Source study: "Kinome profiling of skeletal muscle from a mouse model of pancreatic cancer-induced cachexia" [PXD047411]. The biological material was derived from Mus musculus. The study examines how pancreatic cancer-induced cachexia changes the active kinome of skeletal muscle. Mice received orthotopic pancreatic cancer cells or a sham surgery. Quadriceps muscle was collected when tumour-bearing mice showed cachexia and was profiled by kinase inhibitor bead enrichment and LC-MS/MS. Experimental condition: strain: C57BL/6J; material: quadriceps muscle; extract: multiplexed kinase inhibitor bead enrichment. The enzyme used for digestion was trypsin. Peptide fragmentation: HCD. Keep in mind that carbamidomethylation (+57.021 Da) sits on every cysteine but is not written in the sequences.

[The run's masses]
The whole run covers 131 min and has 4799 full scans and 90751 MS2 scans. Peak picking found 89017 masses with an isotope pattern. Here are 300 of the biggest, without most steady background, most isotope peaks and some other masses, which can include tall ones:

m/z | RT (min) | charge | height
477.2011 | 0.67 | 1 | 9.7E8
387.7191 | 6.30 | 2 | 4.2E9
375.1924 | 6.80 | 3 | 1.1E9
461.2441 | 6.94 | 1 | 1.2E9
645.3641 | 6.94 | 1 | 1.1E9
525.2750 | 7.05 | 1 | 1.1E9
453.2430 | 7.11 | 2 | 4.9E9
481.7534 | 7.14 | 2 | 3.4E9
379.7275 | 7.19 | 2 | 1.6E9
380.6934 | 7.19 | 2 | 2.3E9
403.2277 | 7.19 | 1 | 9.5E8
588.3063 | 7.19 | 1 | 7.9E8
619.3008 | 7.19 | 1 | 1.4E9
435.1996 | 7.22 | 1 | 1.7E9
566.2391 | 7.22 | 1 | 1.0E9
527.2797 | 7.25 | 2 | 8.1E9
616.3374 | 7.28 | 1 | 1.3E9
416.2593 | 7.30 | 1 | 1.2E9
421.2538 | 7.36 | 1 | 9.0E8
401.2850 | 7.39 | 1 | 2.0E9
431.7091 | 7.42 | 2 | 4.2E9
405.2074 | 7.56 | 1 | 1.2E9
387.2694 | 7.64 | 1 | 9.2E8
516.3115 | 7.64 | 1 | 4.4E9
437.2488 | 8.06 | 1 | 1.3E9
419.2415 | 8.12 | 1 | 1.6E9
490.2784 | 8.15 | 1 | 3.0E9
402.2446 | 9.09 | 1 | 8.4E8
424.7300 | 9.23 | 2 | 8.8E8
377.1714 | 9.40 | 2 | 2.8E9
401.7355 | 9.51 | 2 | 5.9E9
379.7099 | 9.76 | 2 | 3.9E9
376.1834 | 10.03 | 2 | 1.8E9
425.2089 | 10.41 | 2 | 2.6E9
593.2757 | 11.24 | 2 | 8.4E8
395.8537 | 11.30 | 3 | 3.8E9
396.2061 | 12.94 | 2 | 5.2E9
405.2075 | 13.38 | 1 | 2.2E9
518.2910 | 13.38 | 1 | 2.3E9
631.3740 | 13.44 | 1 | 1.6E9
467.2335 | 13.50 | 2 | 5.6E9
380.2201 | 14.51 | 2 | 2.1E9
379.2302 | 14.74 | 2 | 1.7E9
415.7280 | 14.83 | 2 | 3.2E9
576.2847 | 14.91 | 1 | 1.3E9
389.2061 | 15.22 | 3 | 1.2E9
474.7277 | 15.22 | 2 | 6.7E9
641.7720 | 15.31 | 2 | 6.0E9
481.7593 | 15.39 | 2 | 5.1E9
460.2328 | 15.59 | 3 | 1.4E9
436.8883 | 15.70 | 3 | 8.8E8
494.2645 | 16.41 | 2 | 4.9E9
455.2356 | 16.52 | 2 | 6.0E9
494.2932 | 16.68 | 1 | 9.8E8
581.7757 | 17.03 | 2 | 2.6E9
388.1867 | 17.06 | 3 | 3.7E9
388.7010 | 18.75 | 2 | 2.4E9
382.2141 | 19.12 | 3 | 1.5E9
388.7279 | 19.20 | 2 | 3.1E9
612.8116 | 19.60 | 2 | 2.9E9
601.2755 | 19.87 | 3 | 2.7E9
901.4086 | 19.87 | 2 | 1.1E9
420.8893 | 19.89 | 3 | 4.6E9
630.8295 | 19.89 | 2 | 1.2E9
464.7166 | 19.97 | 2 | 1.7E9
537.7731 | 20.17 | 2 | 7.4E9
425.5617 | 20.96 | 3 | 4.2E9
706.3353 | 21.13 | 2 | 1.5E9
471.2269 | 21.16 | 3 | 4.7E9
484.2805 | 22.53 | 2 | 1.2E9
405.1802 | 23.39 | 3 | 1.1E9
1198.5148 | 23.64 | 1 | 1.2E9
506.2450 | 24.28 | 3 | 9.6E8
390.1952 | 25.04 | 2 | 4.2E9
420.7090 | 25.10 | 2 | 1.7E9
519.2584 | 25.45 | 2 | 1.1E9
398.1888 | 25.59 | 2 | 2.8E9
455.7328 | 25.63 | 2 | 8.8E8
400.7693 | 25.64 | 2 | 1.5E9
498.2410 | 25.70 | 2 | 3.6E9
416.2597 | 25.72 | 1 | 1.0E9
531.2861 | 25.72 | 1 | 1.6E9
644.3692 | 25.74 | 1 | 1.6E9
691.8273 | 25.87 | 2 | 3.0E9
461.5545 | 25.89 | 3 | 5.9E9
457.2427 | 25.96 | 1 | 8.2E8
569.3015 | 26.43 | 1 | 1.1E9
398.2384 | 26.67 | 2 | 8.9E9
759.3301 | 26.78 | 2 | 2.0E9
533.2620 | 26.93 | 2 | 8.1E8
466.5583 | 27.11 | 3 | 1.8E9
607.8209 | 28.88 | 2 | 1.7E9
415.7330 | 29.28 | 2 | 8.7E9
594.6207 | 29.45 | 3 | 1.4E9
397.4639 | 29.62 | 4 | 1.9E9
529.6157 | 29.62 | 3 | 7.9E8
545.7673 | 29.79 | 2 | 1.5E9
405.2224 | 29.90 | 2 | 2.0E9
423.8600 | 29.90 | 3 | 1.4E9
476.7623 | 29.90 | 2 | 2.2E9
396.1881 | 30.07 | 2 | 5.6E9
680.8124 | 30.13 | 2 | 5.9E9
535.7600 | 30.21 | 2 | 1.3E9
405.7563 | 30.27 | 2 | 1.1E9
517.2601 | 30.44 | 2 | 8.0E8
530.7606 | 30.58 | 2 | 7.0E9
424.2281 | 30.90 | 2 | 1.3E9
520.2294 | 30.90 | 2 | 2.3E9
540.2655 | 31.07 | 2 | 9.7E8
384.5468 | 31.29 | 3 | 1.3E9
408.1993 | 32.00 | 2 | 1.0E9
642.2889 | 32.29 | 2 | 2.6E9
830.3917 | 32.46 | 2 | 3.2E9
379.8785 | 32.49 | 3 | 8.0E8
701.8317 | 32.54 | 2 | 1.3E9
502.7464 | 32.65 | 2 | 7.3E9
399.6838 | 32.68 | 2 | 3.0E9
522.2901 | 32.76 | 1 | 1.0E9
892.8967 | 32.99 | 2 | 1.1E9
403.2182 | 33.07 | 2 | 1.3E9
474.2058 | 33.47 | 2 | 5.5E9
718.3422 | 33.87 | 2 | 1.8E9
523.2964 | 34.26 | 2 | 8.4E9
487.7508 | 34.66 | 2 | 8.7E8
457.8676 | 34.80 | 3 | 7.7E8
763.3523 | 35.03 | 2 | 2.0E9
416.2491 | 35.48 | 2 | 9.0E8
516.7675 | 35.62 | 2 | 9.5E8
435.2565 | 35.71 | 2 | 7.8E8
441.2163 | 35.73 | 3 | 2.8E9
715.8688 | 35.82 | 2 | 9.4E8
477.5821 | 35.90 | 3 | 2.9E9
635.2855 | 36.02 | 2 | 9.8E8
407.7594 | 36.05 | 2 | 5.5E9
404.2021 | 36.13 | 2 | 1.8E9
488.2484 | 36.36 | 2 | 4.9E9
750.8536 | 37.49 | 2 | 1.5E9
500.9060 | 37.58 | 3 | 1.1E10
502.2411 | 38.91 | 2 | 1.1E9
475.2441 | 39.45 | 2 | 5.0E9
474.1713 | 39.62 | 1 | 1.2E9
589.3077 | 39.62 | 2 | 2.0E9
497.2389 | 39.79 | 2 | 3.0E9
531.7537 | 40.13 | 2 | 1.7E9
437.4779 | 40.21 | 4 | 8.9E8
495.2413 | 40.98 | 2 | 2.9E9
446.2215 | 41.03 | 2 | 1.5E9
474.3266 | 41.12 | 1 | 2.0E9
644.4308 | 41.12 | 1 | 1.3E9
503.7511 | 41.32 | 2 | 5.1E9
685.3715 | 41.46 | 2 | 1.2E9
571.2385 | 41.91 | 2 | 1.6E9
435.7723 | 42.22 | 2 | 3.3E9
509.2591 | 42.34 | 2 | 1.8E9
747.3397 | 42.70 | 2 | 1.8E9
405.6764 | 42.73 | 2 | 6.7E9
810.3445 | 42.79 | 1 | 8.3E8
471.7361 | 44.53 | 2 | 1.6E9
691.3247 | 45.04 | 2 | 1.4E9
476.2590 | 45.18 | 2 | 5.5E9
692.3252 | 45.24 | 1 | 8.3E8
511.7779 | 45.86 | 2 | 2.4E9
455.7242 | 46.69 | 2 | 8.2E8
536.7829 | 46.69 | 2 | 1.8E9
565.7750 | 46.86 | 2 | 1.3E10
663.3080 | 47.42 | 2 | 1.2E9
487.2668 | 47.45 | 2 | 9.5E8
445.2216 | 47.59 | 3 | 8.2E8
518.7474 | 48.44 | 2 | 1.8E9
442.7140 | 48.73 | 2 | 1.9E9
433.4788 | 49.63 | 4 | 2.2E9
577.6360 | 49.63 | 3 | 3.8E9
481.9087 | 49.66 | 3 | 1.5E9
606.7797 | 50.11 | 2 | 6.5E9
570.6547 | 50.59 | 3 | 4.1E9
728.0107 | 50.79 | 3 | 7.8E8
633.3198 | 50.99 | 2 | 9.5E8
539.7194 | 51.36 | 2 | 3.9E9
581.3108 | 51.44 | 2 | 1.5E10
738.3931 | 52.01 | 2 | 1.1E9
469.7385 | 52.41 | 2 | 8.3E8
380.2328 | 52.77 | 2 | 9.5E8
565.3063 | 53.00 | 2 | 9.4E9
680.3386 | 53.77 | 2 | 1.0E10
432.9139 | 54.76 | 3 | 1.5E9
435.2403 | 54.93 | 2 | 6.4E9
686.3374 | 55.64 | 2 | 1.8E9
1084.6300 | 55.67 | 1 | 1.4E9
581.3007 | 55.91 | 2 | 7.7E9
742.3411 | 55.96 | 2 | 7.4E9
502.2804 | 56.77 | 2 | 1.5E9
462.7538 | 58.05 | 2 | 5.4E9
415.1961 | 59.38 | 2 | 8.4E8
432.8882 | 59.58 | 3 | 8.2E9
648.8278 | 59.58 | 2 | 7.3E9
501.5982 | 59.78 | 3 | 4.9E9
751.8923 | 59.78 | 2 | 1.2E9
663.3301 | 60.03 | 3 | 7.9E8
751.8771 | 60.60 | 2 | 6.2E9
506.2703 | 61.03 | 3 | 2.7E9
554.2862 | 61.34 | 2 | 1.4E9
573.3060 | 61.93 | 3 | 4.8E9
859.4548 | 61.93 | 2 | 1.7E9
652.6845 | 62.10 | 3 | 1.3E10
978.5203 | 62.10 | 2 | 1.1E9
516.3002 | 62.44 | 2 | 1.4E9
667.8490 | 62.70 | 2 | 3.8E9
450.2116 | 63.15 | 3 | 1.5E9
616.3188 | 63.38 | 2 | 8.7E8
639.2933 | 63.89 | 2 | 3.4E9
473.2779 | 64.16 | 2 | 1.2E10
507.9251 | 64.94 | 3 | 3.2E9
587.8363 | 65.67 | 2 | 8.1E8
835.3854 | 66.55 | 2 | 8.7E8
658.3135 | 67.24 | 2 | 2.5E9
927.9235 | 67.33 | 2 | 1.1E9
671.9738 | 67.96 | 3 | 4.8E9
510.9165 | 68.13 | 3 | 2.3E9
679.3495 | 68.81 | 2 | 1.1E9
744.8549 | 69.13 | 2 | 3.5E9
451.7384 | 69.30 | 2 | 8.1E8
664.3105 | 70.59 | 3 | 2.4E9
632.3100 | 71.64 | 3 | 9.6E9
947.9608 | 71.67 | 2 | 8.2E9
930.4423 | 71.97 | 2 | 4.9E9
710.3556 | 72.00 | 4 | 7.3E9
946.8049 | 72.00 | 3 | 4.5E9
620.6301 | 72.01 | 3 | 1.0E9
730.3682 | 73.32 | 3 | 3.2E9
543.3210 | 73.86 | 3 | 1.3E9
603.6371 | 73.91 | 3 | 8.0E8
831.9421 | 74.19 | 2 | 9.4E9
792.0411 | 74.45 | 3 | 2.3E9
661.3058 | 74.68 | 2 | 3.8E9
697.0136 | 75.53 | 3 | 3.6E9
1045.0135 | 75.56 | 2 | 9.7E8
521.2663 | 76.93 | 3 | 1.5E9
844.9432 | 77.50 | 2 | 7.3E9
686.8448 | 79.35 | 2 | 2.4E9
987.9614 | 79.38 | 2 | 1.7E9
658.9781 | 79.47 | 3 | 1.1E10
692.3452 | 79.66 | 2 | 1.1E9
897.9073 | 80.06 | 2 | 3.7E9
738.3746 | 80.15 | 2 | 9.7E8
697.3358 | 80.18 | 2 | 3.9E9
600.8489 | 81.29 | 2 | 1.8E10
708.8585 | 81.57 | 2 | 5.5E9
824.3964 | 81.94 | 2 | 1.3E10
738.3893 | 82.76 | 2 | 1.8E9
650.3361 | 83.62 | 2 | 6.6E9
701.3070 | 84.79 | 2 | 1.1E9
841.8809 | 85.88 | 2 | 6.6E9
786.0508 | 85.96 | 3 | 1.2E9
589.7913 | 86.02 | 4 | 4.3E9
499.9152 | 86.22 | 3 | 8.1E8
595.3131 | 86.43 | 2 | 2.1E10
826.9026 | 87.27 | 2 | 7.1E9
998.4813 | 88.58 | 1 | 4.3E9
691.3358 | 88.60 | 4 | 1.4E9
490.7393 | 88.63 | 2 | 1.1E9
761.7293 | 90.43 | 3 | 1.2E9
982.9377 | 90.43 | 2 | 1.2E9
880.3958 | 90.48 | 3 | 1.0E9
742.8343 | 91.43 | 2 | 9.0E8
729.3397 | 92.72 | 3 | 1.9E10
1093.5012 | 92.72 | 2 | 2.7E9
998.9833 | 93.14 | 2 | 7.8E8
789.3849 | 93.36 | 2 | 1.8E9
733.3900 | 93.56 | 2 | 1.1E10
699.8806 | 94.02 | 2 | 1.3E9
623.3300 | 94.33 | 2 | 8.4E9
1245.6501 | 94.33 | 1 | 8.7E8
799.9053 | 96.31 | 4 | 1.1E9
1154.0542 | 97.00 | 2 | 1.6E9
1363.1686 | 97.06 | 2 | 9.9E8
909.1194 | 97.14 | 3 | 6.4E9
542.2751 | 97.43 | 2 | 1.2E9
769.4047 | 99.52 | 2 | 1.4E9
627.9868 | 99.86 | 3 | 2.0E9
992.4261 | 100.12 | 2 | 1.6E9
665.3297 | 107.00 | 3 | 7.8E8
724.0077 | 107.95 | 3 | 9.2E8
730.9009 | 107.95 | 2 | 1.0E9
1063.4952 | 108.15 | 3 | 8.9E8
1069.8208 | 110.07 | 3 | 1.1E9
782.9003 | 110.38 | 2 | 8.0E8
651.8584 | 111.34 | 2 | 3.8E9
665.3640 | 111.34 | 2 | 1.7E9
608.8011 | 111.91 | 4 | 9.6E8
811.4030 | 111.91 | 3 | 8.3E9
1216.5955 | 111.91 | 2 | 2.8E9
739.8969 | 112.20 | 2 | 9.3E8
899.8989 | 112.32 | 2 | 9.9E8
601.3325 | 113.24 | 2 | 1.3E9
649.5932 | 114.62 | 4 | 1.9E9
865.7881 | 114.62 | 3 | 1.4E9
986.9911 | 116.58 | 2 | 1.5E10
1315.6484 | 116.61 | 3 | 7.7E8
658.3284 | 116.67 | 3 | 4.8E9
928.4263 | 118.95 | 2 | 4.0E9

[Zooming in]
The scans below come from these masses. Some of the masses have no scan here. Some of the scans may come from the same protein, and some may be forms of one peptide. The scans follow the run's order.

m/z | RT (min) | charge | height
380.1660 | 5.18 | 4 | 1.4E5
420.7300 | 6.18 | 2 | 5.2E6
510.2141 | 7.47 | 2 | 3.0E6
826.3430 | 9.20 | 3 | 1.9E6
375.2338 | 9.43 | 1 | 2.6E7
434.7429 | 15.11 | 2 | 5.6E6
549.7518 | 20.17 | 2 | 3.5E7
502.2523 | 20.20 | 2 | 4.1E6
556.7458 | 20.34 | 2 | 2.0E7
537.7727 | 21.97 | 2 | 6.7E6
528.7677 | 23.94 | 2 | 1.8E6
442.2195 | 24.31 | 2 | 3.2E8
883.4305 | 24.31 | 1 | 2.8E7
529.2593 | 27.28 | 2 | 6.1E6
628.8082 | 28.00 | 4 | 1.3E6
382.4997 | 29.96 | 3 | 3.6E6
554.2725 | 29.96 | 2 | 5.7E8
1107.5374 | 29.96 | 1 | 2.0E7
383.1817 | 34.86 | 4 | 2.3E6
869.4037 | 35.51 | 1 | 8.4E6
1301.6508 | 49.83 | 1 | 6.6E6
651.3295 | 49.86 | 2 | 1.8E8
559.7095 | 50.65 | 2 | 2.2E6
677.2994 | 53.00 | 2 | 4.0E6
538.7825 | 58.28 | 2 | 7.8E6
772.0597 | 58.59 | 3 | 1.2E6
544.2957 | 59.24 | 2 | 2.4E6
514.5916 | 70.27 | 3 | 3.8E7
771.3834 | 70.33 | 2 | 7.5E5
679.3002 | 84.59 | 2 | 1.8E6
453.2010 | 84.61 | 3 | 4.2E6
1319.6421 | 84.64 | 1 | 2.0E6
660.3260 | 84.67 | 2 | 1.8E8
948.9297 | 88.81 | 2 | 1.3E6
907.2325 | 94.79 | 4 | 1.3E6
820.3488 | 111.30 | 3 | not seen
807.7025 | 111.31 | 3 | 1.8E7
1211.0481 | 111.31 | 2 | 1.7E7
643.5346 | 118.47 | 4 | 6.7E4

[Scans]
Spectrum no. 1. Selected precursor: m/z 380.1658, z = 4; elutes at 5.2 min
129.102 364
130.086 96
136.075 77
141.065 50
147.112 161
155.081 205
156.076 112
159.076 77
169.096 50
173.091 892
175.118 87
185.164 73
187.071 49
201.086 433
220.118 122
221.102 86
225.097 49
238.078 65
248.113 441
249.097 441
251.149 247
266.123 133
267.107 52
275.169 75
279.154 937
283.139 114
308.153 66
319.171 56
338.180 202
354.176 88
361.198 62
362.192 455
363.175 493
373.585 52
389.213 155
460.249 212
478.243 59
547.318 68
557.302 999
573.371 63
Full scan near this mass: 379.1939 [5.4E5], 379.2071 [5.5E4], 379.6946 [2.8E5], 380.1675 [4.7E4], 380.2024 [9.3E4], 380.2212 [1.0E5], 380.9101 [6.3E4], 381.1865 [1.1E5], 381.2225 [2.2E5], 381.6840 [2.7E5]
Call: unknown

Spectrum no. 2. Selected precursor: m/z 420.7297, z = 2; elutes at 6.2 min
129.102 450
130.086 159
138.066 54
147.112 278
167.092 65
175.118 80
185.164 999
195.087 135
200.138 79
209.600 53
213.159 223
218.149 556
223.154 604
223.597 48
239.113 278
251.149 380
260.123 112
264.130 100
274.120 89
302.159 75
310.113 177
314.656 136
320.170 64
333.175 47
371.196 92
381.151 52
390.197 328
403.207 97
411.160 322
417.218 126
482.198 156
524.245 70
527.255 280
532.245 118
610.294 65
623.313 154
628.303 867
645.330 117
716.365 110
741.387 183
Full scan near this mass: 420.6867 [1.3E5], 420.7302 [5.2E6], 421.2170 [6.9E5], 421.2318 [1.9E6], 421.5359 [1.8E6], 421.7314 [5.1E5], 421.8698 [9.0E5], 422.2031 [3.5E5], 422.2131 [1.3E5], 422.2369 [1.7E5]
Call: VITHGDAK (prob. 99%)
Protein: Myosin regulatory light chain 11 (Myl11, P97457)
Matched peaks:
ion	m/z
a2	185.164
y6	628.303
y2	218.149
y1-18	129.102
y4	390.197
int. THGD	411.160
y5	527.255
int. TH	239.113
y1	147.112
b2	213.159
y7	741.387
int. HGD	310.113
y1-17	130.086
b6	623.313
y6^2+	314.656
int. HG	195.087
y5^2+	264.130
y7^2+	371.196
y2-18	200.138
int. HG-28	167.092
y6-18	610.294
int. HGDA	381.151
y3	333.175

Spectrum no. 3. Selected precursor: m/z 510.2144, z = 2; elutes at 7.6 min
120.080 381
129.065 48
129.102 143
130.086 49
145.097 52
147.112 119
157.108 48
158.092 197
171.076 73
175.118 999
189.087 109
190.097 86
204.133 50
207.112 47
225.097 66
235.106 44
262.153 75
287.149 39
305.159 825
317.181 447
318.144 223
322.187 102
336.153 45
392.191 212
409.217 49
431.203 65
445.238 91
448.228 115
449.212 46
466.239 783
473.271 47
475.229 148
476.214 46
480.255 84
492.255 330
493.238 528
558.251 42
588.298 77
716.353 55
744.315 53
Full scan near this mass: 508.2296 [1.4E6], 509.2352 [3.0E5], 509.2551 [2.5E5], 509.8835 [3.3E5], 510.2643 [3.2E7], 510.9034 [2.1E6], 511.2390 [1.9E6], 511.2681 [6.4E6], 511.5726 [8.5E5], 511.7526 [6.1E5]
Call: none found

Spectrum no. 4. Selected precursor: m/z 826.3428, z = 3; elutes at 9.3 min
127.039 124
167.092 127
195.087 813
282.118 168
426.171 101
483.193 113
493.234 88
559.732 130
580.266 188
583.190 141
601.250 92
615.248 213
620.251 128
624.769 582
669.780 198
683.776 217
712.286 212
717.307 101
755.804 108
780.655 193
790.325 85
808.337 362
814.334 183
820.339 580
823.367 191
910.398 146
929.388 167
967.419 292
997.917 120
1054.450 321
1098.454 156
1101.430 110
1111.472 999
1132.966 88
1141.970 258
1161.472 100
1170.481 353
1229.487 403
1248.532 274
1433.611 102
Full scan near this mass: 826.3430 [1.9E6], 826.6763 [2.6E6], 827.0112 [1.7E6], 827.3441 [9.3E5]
Call: HGSGSGHSSSYGQHGSGSGWSSSSGR (prob. 99%)
Protein: Hornerin (HRNR, Q86YZ3, Homo sapiens), a common contaminant
Matched peaks:
ion	m/z
y12	1111.472
b2	195.087
y13^2+	624.769
prec-18^3+	820.339
b13	1229.487
y25^2+	1170.481
y11	1054.450
y10	967.419
y13	1248.532
y24^2+	1141.970
b14^2+	683.776
b13^2+	615.248
b15^2+	712.286
y25^3+	780.655
y8	823.367
y6	580.266
b3	282.118
y19^2+	929.388
y23^2+	1098.454
y9	910.398
b7	620.251
a2	167.092
y20^2+	997.917
b6	483.193
b12	1101.430
b16^2+	755.804
y15	1433.611
y15^2+	717.307
b5	426.171
y25-18^2+	1161.472
y5	493.234
y24-18^2+	1132.966
y16-17^2+	790.325

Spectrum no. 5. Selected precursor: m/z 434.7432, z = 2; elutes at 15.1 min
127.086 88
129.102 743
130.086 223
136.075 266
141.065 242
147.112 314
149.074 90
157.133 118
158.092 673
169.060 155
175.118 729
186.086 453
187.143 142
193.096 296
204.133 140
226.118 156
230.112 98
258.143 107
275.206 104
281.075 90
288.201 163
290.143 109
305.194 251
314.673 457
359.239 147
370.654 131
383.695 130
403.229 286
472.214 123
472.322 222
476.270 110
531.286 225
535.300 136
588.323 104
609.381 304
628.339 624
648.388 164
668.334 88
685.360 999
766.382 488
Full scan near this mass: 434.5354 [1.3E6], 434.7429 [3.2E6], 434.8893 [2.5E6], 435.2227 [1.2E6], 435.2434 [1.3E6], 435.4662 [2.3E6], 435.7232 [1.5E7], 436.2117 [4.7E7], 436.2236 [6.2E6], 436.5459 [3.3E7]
Call: MQHLIAR (prob. 60%)
Protein: Pyruvate kinase PKM (Pkm, P52480), if the peptide is right
Matched peaks:
ion	m/z
y1	175.118
y1-17	158.092
y5	609.381
y5^2+	305.194
y4	472.322
y3	359.239
Another precursor seems to contribute: NAGPQIDR (2+, m/z 435.72): b2 186.086, y2 290.143, y3 403.229, y4 531.286, y5 628.339, y6 685.360

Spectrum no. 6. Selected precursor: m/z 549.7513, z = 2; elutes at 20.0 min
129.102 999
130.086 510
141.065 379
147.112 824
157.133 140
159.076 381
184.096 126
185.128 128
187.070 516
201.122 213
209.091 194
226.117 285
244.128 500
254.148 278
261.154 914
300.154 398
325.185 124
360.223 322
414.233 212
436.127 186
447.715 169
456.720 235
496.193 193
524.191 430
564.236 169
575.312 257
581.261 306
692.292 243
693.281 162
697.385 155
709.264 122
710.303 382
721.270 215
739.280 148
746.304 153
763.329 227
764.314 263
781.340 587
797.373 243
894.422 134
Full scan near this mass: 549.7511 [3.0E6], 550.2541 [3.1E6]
Call: ADIAESQVNK plus an aluminium ion in place of three protons (+23.958 Da), site not determined (prob. 90%)
Protein: Myosin-4 (Myh4, Q5SX39) (or a close relative)
Matched peaks:
ion	m/z
y1-18	129.102
y2	261.154
y1	147.112
y7-18	781.340
b2	187.070
y1-17	130.086
y2-17	244.128
b5	524.191
b3	300.154
y6-18	710.303
a2	159.076
y3	360.223
y5	575.312
y8^2+	456.720
b7-18	721.270
a5	496.193
y8-18^2+	447.715
b7	739.280
int. IA-28	157.133
y8-18	894.422
int. IA	185.128

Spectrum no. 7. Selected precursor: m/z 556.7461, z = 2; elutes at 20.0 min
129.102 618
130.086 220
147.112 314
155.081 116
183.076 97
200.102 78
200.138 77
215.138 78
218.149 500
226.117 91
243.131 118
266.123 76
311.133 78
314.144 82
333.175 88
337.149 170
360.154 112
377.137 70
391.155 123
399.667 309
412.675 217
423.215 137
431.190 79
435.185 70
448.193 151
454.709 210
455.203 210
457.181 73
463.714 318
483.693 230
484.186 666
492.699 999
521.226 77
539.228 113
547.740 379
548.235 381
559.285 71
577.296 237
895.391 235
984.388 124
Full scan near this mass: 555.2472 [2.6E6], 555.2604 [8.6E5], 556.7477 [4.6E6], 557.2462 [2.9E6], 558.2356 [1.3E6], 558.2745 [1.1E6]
Call: ADIAESQVNK, carrying a calcium ion in place of two protons (+37.947 Da) at an undetermined site (prob. 40%)
Protein: Myosin-4 (Myh4, Q5SX39) (or a close relative), if the peptide is right
Matched peaks:
ion	m/z
y1-18	129.102
prec-17^2+	548.235
prec-18^2+	547.740
y8^2+	463.714
y1	147.112
y1-17	130.086
y8-18^2+	454.709
y8-17^2+	455.203
y9^2+	521.226

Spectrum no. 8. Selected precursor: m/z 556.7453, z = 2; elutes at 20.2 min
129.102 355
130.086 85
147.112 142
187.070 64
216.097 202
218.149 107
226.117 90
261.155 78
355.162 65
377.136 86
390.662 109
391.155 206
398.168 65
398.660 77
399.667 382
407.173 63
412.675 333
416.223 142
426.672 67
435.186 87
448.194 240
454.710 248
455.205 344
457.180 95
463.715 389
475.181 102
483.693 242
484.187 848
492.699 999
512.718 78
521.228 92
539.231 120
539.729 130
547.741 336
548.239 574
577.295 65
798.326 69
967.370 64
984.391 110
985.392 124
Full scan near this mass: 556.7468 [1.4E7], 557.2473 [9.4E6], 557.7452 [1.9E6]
Against scan 6, the neutral mass is about 13.99 Da heavier. Recurring here: scan 6's b2, y1 and y2. Moved by the same mass, divided by the ion's charge: that scan's y8^2+ to 463.715.
Call: ADIAESQVNK plus a calcium ion in place of two protons (+37.947 Da), site not determined (prob. 90%)
Protein: Myosin-4 (Myh4, Q5SX39) (or a close relative)
Matched peaks:
ion	m/z
prec-17^2+	548.239
y8^2+	463.715
y1-18	129.102
y8-17^2+	455.205
prec-18^2+	547.741
y8-18^2+	454.710
y1	147.112
y9^2+	521.228
y1-17	130.086
y2	261.155
y9-17^2+	512.718
y7-17^2+	398.660
y7-18^2+	398.168
b2	187.070
y7^2+	407.173

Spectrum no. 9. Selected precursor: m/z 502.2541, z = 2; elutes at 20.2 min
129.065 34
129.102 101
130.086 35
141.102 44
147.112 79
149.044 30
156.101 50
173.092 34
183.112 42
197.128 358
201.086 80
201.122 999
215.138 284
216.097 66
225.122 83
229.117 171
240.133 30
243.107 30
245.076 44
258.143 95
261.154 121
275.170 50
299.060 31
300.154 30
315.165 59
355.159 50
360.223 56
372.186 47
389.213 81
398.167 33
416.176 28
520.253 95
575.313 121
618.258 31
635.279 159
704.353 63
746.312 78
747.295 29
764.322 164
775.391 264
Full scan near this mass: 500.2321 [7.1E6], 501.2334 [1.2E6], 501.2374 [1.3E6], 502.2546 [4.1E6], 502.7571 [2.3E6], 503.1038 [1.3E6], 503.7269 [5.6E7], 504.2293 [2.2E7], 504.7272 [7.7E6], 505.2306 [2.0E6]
Relative to scan 6, this peptide measures about 94.99 Da lighter. The two peak together, so the shorter may have broken off the longer in the ion source. Recurring here: scan 6's y1, y2, y3 and y5.
Call: DIAESQVNK (prob. 99%)
Protein: Myosin-4 (Myh4, Q5SX39) (or a close relative)
Matched peaks:
ion	m/z
a2	201.122
y7	775.391
b2	229.117
y5	575.313
y2	261.154
y1-18	129.102
int. AE	201.086
y1	147.112
int. SQ	216.097
y6	704.353
int. SQV	315.165
y3	360.223
y1-17	130.086
int. AE-28	173.092
b3	300.154
int. AESQ	416.176

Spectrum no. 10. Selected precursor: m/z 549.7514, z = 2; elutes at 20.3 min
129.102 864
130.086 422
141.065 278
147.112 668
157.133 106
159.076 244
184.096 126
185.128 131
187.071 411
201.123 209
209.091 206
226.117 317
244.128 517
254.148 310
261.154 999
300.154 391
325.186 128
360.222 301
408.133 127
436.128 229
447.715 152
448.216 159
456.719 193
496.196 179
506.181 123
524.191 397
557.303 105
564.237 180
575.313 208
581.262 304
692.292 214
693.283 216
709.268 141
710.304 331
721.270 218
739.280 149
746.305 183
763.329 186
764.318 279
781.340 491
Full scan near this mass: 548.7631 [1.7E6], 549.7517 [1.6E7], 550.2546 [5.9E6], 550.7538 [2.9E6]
The same precursor as scan 6 and at about the same time. The peaks in common include that scan's b3, b5, b7, y1, y2, y3, y5 and y8^2+.
Call: ADIAESQVNK with an aluminium ion in place of three protons (+23.958 Da); the site is not settled (prob. 90%)
Protein: Myosin-4 (Myh4, Q5SX39) (or a close relative)
Matched peaks:
ion	m/z
y2	261.154
y1-18	129.102
y1	147.112
y2-17	244.128
y7-18	781.340
y1-17	130.086
b2	187.071
b5	524.191
b3	300.154
y6-18	710.304
y3	360.222
a2	159.076
b7-18	721.270
y5	575.313
y8^2+	456.719
a5	496.196
y8-18^2+ iso1	448.216
y8-18^2+	447.715
b7	739.280
int. IA	185.128
b5-18	506.181
int. IA-28	157.133
y5-18	557.303

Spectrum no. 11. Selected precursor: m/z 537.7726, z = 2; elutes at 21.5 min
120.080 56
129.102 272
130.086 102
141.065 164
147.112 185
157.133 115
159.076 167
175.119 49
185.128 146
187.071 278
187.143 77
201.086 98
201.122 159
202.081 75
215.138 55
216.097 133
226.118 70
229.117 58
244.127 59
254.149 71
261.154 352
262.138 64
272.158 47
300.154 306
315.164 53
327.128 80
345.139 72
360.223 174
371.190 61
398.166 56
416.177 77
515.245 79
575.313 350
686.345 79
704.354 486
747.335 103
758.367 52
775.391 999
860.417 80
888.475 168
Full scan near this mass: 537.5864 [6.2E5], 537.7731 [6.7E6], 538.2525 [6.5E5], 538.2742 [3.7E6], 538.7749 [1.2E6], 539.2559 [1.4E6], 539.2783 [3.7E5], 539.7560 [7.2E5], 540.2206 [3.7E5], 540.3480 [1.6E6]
Compared with scan 6, the neutral mass is about 23.96 Da lighter. The peaks in common include scan 6's b2, b3, y1, y2, y3 and y5.
Call: ADIAESQVNK (prob. 99%)
Protein: Myosin-4 (Myh4, Q5SX39) (or a close relative)
Matched peaks:
ion	m/z
y7	775.391
y6	704.354
y2	261.154
y5	575.313
b3	300.154
b2	187.071
y1-18	129.102
y1	147.112
y3	360.223
y8	888.475
a2	159.076
int. DI-28	201.122
int. IA	185.128
int. SQ	216.097
int. IA-28	157.133
y1-17	130.086
int. AE	201.086
int. ESQ-18	327.128
y6-18	686.345
int. AESQ	416.177
int. ESQ	345.139
b4	371.190
y2-17	244.127
int. DI	229.117
int. SQV	315.164
y7-17	758.367
a3	272.158

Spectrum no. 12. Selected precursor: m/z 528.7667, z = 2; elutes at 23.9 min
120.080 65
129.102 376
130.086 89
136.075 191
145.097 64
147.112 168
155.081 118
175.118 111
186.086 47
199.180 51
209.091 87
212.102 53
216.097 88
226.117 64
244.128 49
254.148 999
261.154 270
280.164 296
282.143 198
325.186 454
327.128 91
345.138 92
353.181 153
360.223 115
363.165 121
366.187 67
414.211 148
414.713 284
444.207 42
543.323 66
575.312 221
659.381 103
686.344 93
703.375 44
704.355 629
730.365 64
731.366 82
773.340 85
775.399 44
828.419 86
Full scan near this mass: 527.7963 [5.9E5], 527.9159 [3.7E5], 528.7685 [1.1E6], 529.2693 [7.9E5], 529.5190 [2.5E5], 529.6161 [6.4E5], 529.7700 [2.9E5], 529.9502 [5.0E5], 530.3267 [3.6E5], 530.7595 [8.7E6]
Relative to scan 11, the neutral mass is about 18.01 Da lighter. The peaks in common include that scan's y1, y2, y3, y5, y6 and y7. Shifted by that mass: that scan's b3 to 282.143, b4 to 353.181.
Call: AD[-18.0106]IAESQVNK (prob. 85%)
Protein: Myosin-4 (Myh4, Q5SX39) (or a close relative)
Matched peaks:
ion	m/z
a3	254.148
y6	704.355
a4	325.186
y1-18	129.102
y2	261.154
y5	575.312
b3	282.143
y1	147.112
b4	353.181
y3	360.223
y6-18	686.344
int. ESQ	345.138
int. ESQ-18	327.128
y1-17	130.086
int. SQ	216.097
y2-17	244.128
y7	775.399
int. ESQV	444.207

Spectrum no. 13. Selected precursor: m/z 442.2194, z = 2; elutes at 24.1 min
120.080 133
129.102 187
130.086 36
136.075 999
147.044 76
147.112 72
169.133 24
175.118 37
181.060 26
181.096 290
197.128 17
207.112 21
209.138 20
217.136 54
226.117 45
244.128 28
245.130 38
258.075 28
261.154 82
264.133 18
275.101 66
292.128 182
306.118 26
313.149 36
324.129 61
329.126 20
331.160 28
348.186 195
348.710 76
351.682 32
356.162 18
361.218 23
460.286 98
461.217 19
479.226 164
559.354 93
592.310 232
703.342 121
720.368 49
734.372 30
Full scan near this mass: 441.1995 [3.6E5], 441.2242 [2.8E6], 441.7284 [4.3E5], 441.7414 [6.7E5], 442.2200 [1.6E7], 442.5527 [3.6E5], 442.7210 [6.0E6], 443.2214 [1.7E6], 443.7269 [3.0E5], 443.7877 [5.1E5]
Call: YQLACTK (prob. 98%)
Protein: Transcription regulator protein BACH2 (Bach2, P97303)
Matched peaks:
ion	m/z
imm(Y)	136.075
y5	592.310
y1-18	129.102
b2	292.128
y4	479.226
y6-17	703.342
y1	147.112
b2-17	275.101
y6	720.368
y1-17	130.086
y6-18^2+	351.682
y4-18	461.217
a2	264.133

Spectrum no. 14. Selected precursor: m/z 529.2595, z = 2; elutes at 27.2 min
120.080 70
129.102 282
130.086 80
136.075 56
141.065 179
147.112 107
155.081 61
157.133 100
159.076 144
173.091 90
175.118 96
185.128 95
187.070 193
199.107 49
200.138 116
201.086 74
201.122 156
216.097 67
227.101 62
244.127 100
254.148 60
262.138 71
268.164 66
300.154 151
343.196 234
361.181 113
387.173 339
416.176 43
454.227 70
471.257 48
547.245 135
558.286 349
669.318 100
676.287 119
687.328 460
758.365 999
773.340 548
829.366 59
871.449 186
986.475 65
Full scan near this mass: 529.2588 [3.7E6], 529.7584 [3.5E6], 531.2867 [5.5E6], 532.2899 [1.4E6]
Against scan 11, the neutral mass is about 17.03 Da lighter. Shared peaks include scan 11's b2, b3 and y1. Shifted by that mass: scan 11's y2 to 244.127, y3 to 343.196, y5 to 558.286, y6 to 687.328, y7 to 758.365.
Call: ADIAESQVN[-17.0265]K (prob. 75%)
Protein: Myosin-4 (Myh4, Q5SX39) (or a close relative), if the peptide is right
Matched peaks:
ion	m/z
y7	758.365
y6	687.328
y5	558.286
y1-18	129.102
y3	343.196
b2	187.070
y8	871.449
b3	300.154
a2	159.076
y1	147.112
y2	244.127
y6-18	669.318
int. IA-28	157.133
int. IA	185.128
int. AE-28	173.091
y1-17	130.086
int. AE	201.086
y4-17	454.227
int. SQ	216.097
y9	986.475
y2-17	227.101
y4	471.257
int. AESQ	416.176

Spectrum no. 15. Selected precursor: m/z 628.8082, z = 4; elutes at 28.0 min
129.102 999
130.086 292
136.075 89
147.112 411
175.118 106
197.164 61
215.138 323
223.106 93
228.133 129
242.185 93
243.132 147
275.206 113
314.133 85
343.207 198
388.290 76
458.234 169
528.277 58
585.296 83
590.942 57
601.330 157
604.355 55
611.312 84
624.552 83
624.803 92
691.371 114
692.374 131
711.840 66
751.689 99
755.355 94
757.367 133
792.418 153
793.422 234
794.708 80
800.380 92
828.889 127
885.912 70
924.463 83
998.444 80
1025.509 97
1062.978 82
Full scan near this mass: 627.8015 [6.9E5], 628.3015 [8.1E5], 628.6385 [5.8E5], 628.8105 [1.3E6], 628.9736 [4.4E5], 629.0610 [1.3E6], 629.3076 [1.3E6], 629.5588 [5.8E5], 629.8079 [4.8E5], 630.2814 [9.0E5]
Call: GMNVARLNFSHGTHEYHAETIK (prob. 90%)
Protein: Pyruvate kinase PKM (Pkm, P52480)
Matched peaks:
ion	m/z
y1-18	129.102
y1	147.112
y1-17	130.086
y14^2+	828.889
y13^2+	755.355
y2-18	242.185
prec-17^4+ iso1	624.803
imm(Y)	136.075
b6-18	611.312
prec-17^4+	624.552
y15^2+	885.912
y12^2+	711.840
y15^3+	590.942

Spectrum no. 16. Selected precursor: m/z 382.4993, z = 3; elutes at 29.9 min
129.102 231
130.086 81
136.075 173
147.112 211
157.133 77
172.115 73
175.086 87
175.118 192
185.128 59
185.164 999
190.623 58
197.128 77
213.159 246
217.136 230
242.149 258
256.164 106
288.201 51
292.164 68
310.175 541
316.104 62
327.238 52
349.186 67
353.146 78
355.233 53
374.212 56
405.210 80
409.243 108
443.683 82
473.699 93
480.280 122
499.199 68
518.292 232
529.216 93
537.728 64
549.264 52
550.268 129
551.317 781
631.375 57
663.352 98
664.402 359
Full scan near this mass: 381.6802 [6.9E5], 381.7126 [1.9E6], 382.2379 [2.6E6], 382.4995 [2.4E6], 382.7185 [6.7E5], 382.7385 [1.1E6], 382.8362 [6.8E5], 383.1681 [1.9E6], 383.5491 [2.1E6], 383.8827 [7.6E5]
Call: AQYEEIAQR and a calcium ion in place of two protons (+37.947 Da), position not fixed by the fragments (prob. 40%) / AVCCDMVYK (prob. 30%)
Protein: Keratin, type II cytoskeletal 2 epidermal (KRT2, P35908, Homo sapiens) (or a close relative), a common contaminant, if the peptide is right
Matched peaks under the best match:
ion	m/z
y1	175.118
imm(Y)	136.075
y7^2+	473.699
y8-17^2+	529.216
y8^2+	537.728
y3	374.212

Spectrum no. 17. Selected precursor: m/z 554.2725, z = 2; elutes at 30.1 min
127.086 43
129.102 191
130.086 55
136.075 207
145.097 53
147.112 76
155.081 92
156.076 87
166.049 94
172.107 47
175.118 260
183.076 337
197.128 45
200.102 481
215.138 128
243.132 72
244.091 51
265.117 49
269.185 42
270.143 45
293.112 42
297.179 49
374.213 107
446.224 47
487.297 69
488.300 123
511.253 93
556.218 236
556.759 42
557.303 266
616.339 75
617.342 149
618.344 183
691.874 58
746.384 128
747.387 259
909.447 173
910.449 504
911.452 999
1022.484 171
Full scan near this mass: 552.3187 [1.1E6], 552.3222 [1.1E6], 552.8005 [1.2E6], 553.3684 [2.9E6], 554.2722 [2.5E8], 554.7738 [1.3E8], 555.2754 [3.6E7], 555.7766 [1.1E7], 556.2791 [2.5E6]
Call: AQYEEIAQR (prob. 99%)
Protein: Keratin, type II cytoskeletal 2 epidermal (KRT2, P35908, Homo sapiens) (or a close relative), a common contaminant
Matched peaks:
ion	m/z
b2	200.102
b2-17	183.076
y1	175.118
imm(Y)	136.075
y3	374.213
y5	616.339
y4	487.297
a2	172.107

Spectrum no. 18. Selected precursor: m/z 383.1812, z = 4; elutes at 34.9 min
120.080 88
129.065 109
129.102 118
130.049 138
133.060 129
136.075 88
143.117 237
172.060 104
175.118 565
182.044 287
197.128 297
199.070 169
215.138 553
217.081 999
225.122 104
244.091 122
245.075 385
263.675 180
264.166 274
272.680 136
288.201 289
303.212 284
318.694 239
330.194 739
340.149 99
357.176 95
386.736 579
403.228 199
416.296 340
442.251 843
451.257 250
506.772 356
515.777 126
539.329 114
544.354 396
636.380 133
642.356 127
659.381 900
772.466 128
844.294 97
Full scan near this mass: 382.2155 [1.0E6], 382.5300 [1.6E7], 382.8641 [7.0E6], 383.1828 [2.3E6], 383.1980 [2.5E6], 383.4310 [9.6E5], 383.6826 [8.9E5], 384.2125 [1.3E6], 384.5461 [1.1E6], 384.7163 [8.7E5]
Call: no peptide assigned

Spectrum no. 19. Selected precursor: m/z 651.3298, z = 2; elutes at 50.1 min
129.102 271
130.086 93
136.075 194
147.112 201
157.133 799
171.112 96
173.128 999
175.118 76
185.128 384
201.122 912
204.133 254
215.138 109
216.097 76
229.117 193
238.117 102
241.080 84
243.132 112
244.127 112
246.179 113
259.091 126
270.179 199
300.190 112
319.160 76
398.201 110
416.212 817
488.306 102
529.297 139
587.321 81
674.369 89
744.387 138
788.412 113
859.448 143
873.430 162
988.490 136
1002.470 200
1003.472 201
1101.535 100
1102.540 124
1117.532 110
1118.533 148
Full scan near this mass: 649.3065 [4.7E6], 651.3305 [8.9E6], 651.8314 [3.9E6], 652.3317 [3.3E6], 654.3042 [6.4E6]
Call: SLVEESQLPDGK (prob. 90%)
Protein: Titin (Ttn, A2ASS6)
Matched peaks:
ion	m/z
a2	173.128
b2	201.122
y4	416.212
y1-18	129.102
y2	204.133
y1	147.112
y9 iso1	1003.472
y9	1002.470
int. VE	229.117
y8	873.430
y5	529.297
y7	744.387
int. EE	259.091
y10 iso1	1102.540
b3	300.190
y4-18	398.201
y10	1101.535
y1-17	130.086
int. EE-18	241.080
y3	319.160
int. SQ	216.097

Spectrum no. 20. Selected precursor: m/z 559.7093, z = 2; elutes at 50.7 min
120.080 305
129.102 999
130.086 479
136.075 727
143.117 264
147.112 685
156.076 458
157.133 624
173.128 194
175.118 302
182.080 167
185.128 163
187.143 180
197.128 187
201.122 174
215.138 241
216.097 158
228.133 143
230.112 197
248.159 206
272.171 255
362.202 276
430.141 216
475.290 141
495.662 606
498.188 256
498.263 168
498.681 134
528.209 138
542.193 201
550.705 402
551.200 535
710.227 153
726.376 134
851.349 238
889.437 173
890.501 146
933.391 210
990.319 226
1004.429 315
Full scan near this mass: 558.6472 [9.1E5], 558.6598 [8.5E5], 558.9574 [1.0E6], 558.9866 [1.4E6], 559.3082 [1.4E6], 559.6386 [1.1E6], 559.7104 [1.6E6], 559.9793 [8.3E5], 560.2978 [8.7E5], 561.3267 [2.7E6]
Call: not identified

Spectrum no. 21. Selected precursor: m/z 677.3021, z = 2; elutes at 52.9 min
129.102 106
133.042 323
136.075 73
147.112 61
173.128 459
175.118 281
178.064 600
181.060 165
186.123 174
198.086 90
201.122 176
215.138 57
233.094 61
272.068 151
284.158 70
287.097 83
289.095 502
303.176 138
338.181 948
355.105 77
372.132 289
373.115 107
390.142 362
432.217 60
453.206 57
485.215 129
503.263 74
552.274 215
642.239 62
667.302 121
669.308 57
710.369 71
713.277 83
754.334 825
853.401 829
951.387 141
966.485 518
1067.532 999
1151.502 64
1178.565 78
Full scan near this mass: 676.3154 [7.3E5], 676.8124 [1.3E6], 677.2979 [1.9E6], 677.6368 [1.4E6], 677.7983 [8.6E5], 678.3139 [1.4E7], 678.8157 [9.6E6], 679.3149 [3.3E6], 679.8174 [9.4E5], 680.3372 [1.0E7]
Call: NVQDAIADAEQR and an aluminium ion in place of three protons (+23.958 Da), position not fixed by the fragments (prob. 40%)
Protein: Keratin, type II cytoskeletal 2 epidermal (KRT2, P35908, Homo sapiens) (or a close relative), a common contaminant, if the peptide is right
Matched peaks:
ion	m/z
y1	175.118
a2	186.123
y2	303.176
y6	713.277
y5	642.239
y3	432.217

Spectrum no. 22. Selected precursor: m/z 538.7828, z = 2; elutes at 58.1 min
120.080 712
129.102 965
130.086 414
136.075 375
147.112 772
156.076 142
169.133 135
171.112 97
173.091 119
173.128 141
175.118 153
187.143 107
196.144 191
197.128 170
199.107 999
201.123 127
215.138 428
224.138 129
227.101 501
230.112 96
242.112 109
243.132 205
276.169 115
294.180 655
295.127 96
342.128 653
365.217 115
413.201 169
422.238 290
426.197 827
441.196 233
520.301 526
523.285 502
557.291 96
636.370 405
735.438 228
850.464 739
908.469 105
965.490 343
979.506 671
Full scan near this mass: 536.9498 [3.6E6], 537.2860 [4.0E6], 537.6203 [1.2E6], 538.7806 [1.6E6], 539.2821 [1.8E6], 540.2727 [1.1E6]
Call: PEDVITGAFK (prob. 99%)
Protein: Myosin regulatory light chain 11 (Myl11, P97457)
Matched peaks:
ion	m/z
a2	199.107
y1-18	129.102
y1	147.112
y8	850.464
imm(F)	120.080
y9	979.506
y2	294.180
b3	342.128
y5	523.285
b2	227.101
int. IT	215.138
y1-17	130.086
y6	636.370
y4	422.238
b4	441.196
y7	735.438
int. IT-18	197.128
a4	413.201
y3	365.217
y2-18	276.169
int. IT-28	187.143
int. TGA	230.112

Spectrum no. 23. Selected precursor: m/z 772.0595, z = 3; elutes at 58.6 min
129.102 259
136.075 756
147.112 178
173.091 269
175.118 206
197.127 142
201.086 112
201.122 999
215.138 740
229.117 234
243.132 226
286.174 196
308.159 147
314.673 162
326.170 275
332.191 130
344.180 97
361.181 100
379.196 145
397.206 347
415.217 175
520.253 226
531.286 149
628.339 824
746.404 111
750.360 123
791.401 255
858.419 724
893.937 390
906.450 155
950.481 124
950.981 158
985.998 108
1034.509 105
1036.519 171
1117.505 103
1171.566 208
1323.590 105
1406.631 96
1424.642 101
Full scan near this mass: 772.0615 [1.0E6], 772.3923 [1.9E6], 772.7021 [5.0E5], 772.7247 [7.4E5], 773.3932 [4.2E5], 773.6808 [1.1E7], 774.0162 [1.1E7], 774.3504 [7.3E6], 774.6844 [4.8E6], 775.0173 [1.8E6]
Call: VFPSM[+15.9949]VGRPRHQGVMVGMGQK (prob. 55%) / VFPSMVGRP[+15.9949]RHQGVMVGMGQK (prob. 25%)
Protein: Beta-actin-like protein 2 (Actbl2, Q8BFZ3)
Matched peaks under the best match:
ion	m/z
y1-18	129.102
y5	520.253
y11	1171.566
y1	147.112
y9	906.450
y3	332.191
y7	750.360
y18^2+	985.998
y10	1034.509

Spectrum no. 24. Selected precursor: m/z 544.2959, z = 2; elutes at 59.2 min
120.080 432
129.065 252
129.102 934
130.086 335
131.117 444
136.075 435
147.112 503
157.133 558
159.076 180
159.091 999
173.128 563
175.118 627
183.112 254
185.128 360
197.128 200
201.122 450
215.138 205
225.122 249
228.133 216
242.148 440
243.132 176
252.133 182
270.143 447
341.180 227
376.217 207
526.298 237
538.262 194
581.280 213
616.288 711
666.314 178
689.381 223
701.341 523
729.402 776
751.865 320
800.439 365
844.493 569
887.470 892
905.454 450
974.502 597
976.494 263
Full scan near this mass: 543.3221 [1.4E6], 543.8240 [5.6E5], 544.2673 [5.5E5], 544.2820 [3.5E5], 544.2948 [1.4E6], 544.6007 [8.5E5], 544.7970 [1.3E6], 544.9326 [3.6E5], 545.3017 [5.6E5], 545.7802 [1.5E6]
Call: LSSAWPGTLR (prob. 99%)
Protein: Heat shock protein beta-8 (Hspb8, Q9JK92)
Matched peaks:
ion	m/z
imm(W)	159.091
y8	887.470
y6	729.402
y1	175.118
y9	974.502
a2	173.128
b2	201.122
b3-18	270.143
y7	800.439
b2-18	183.112
y5-17	526.298
b4-18	341.180

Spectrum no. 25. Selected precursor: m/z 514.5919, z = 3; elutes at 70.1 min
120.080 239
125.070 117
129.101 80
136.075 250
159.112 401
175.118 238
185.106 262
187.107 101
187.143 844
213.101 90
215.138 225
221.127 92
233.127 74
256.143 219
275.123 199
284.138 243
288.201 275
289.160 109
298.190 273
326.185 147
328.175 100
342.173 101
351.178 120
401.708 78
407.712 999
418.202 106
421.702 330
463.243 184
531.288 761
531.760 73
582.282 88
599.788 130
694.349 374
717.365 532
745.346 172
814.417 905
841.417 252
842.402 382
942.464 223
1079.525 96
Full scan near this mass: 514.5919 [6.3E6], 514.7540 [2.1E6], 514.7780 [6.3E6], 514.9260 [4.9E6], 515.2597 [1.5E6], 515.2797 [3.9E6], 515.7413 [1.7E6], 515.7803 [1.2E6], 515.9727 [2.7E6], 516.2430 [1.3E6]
Call: IWYHTFYNELR (prob. 90%)
Protein: Beta-actin-like protein 2 (Actbl2, Q8BFZ3)
Matched peaks:
ion	m/z
y4	531.288
y5	694.349
y2	288.201
y6	841.417
imm(Y)	136.075
imm(F)	120.080
y1	175.118
y7	942.464
y8	1079.525
b4-18	582.282

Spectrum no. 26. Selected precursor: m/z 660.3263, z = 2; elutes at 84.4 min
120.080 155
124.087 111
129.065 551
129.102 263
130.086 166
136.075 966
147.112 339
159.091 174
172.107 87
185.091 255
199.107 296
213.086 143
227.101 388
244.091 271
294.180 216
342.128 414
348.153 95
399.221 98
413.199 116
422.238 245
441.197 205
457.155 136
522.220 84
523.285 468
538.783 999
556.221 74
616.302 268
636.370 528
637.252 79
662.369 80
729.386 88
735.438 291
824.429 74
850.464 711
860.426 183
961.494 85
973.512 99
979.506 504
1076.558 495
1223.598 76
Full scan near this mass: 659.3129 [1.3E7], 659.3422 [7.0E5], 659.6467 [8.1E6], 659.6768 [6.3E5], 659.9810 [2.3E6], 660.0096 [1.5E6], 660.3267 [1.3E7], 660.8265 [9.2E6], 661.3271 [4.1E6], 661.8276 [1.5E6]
Compared with scan 22, this peptide measures about 243.09 Da heavier. Recurring here: that scan's y1, y2, y4, y5, y6, y7, y8 and y9.
Call: GADPEDVITGAFK (prob. 99%)
Protein: Myosin regulatory light chain 11 (Myl11, P97457)
Matched peaks:
ion	m/z
y10^2+	538.783
y8	850.464
b2	129.065
y6	636.370
y9	979.506
y10	1076.558
y5	523.285
int. DPE	342.128
int. PE	227.101
y1	147.112
int. PE-28	199.107
y7	735.438
b3	244.091
y1-18	129.102
int. DP-28	185.091
y4	422.238
y2	294.180
int. PEDV	441.197
y1-17	130.086
imm(F)	120.080
int. DP	213.086
int. DPED	457.155
y9-18	961.494

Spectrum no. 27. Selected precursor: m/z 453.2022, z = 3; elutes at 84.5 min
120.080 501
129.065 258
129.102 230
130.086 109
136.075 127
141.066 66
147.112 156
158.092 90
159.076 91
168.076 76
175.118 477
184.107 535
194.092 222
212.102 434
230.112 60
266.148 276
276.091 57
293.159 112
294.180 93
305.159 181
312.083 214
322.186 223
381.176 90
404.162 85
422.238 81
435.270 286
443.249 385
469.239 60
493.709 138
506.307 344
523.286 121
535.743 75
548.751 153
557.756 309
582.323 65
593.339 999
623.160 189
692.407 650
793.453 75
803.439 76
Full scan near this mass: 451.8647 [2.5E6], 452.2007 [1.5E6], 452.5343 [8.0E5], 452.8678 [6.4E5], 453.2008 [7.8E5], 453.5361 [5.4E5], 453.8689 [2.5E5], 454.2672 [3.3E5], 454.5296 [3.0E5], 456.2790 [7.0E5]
Compared with scan 26, the neutral mass is about 37.95 Da heavier. The peaks in common include scan 26's b2, y1, y2, y4 and y5. Shifted by that mass, divided by the ion's charge: scan 26's y10^2+ to 557.756.
Call: GADPEDVITGAFK with a calcium ion in place of two protons (+37.947 Da) (unlocalised) (prob. 90%)
Protein: Myosin regulatory light chain 11 (Myl11, P97457)
Matched peaks:
ion	m/z
imm(F)	120.080
int. TGA-18	212.102
y10^2+	557.756
b2	129.065
y1-18	129.102
b6	623.160
y1	147.112
y10-18^2+	548.751
y5	523.286
y1-17	130.086
y2	294.180
y4	422.238
int. TGA	230.112

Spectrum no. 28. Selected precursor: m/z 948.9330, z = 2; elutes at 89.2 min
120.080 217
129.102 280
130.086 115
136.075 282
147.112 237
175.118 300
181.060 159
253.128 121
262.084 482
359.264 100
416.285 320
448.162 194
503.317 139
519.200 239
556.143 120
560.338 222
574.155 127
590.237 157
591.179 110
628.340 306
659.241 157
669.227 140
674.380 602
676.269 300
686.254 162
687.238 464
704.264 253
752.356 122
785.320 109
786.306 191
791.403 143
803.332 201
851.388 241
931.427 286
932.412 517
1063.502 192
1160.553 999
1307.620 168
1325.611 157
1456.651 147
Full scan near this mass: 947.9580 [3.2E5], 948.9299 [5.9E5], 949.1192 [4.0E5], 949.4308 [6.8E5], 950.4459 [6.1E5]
Call: NM[+15.9949]WAAFPPDVGGNVDYK (prob. 99%)
Protein: Myosin regulatory light chain 11 (Myl11, P97457)
Matched peaks:
ion	m/z
y11	1160.553
b2	262.084
imm(Y)	136.075
y1-18	129.102
b4	519.200
y1	147.112
imm(F)	120.080
b3	448.162
y10	1063.502
y12	1307.620
b5	590.237
y7	752.356
y1-17	130.086

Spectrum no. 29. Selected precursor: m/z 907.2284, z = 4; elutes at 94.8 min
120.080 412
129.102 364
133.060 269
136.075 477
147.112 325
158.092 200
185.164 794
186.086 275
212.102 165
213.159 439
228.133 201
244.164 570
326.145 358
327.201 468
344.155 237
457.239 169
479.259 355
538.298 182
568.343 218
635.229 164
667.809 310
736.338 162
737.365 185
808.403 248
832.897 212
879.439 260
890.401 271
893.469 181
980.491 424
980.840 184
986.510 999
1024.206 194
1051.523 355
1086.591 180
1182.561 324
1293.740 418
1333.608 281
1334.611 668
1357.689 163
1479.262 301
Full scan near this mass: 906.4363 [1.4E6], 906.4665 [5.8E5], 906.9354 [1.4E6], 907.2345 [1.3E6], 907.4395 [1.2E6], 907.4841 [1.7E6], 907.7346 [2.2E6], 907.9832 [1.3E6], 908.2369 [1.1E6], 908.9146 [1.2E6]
Call: none found

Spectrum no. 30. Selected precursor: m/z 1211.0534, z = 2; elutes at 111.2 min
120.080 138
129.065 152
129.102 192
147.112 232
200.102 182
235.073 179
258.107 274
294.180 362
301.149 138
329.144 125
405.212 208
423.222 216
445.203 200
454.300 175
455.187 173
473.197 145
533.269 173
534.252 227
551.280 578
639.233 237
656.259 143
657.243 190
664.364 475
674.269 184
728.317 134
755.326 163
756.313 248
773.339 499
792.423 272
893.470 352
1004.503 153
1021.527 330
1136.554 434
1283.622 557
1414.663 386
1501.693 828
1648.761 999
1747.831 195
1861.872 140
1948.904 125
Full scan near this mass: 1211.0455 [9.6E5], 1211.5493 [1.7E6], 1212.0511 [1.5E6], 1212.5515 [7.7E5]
Call: AGAEGSSNVFSMFDQTQIQEFK (prob. 99%)
Protein: Myosin regulatory light chain 11 (Myl11, P97457)
Matched peaks:
ion	m/z
y13	1648.761
y12	1501.693
y4	551.280
y10	1283.622
b9	773.339
y5	664.364
y9	1136.554
y11	1414.663
y2	294.180
y7	893.470
y8	1021.527
int. QE	258.107
y6	792.423
b9-17	756.313
y1	147.112
y4-17	534.252
y3	423.222
y3-18	405.212
a6	445.203
y14	1747.831
y1-18	129.102
b8-17	657.243
b8	674.269
b3	200.102
y4-18	533.269
b6-18	455.187
b9-18	755.326
y8-17	1004.503
b2	129.065
b6	473.197
b8-18	656.259
y15	1861.872
imm(F)	120.080
a4	301.149
b4	329.144
y16	1948.904

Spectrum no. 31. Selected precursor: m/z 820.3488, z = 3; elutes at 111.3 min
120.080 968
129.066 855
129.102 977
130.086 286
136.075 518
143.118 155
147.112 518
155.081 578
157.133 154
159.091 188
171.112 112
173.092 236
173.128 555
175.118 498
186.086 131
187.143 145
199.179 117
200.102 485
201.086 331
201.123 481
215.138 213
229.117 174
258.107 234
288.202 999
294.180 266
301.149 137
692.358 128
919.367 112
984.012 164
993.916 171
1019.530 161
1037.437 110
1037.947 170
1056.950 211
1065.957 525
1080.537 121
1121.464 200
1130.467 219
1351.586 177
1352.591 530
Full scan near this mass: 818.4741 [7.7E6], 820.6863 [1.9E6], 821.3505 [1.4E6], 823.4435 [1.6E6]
Call: AGAEGSSNVFSMFDQTQIQEFK with a calcium ion in place of two protons (+37.947 Da) (unlocalised) (prob. 40%)
Protein: Myosin regulatory light chain 11 (Myl11, P97457), if the peptide is right
Matched peaks:
ion	m/z
y1-18	129.102
imm(F)	120.080
b2	129.066
y18^2+	1065.957
y1	147.112
b3	200.102
y1-17	130.086
y2	294.180
int. GAE	258.107
y19^2+	1130.467
y18-18^2+	1056.950
b12-17	1121.464
y16^2+	993.916
y17^2+ iso1	1037.947
int. SNV	301.149
y17^2+	1037.437

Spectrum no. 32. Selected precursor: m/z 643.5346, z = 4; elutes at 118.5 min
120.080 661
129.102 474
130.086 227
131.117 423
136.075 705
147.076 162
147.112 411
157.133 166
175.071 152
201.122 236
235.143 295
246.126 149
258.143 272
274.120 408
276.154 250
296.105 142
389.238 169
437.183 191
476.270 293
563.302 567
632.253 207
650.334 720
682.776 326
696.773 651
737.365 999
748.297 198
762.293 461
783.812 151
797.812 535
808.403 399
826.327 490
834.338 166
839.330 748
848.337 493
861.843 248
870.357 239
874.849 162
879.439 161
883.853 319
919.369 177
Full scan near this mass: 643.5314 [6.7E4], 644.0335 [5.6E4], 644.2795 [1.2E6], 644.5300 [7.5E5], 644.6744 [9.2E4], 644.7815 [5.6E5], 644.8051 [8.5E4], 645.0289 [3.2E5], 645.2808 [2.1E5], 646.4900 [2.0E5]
Call: no peptide assigned

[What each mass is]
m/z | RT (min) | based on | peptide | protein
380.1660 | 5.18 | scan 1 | unknown | -
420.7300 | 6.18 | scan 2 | VITHGDAK | Myl11
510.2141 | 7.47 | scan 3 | unknown | -
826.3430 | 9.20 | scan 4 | HGSGSGHSSSYGQHGSGSGWSSSSGR | HRNR of Homo sapiens, a contaminant
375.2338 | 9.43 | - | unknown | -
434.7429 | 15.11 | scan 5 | MQHLIAR (uncertain) | Pkm, if the peptide is right
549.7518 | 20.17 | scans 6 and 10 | ADIAESQVNK + an aluminium ion in place of three protons (+23.958 Da) (site open) | Myh4 (or a close relative)
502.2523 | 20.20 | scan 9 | DIAESQVNK | Myh4 (or a close relative)
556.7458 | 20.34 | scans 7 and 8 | ADIAESQVNK plus a calcium ion in place of two protons (+37.947 Da), site not determined | Myh4 (or a close relative)
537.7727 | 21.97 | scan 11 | ADIAESQVNK | Myh4 (or a close relative)
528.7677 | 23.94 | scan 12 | AD[-18.0106]IAESQVNK | Myh4 (or a close relative)
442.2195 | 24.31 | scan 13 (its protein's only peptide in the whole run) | YQLACTK | Bach2 (rests on one peptide)
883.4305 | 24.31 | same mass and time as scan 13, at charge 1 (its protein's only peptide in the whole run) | YQLACTK | Bach2 (rests on one peptide)
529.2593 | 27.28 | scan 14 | ADIAESQVN[-17.0265]K (uncertain) | Myh4 (or a close relative), if the peptide is right
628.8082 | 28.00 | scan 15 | GMNVARLNFSHGTHEYHAETIK | Pkm
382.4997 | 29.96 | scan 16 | AQYEEIAQR with a calcium ion in place of two protons (+37.947 Da); the site is not settled (only a guess) | KRT2 of Homo sapiens (or a close relative), a contaminant, if the peptide is right
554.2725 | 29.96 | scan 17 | AQYEEIAQR | KRT2 of Homo sapiens (or a close relative), a contaminant
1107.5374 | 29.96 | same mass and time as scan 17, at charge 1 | AQYEEIAQR | KRT2 of Homo sapiens (or a close relative), a contaminant
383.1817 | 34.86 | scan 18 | unknown | -
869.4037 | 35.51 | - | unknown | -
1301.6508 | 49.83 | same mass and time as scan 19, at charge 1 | SLVEESQLPDGK | Ttn
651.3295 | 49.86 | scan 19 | SLVEESQLPDGK | Ttn
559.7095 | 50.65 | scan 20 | unknown | -
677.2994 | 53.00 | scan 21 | NVQDAIADAEQR with an aluminium ion in place of three protons (+23.958 Da); the site is not settled (only a guess) | KRT2 of Homo sapiens (or a close relative), a contaminant, if the peptide is right
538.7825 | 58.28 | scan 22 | PEDVITGAFK | Myl11
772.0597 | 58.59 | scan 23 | VFPSM[+15.9949]VGRPRHQGVMVGMGQK (site uncertain) | Actbl2
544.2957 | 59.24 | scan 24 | LSSAWPGTLR | Hspb8
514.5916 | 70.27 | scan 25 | IWYHTFYNELR | Actbl2
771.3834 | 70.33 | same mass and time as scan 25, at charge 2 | IWYHTFYNELR | Actbl2
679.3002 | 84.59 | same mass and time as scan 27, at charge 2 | GADPEDVITGAFK plus a calcium ion in place of two protons (+37.947 Da), site not determined | Myl11
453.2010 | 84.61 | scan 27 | GADPEDVITGAFK with a calcium ion in place of two protons (+37.947 Da); the site is not settled | Myl11
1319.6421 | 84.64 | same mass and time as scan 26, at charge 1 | GADPEDVITGAFK | Myl11
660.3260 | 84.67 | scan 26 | GADPEDVITGAFK | Myl11
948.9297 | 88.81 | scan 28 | NM[+15.9949]WAAFPPDVGGNVDYK | Myl11
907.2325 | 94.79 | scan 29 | unknown | -
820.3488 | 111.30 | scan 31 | AGAEGSSNVFSMFDQTQIQEFK, carrying a calcium ion in place of two protons (+37.947 Da) at an undetermined site (only a guess) | Myl11, if the peptide is right
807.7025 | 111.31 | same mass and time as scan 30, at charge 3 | AGAEGSSNVFSMFDQTQIQEFK | Myl11
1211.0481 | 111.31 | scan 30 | AGAEGSSNVFSMFDQTQIQEFK | Myl11
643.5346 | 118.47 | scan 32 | unknown | -

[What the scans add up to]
- Scans 2, 22, 26, 27, 28 and 30: 5 peptides of Myosin regulatory light chain 11 (Myl11, P97457). These scans cover residues 10-31, 93-105, 138-154 and 159-166 of its 169 residues. Scan 31 may belong here too.
- Scans 6, 8, 9, 10, 11 and 12: 2 peptides of Myosin-4 (Myh4, Q5SX39). These scans cover residues 1914-1923 of its 1939 residues. Each could also come from a close relative. Scans 7 and 14 may belong here too.
- Scans 23 and 25: 2 peptides of Beta-actin-like protein 2 (Actbl2, Q8BFZ3). These scans cover residues 31-51 and 86-96 of its 376 residues.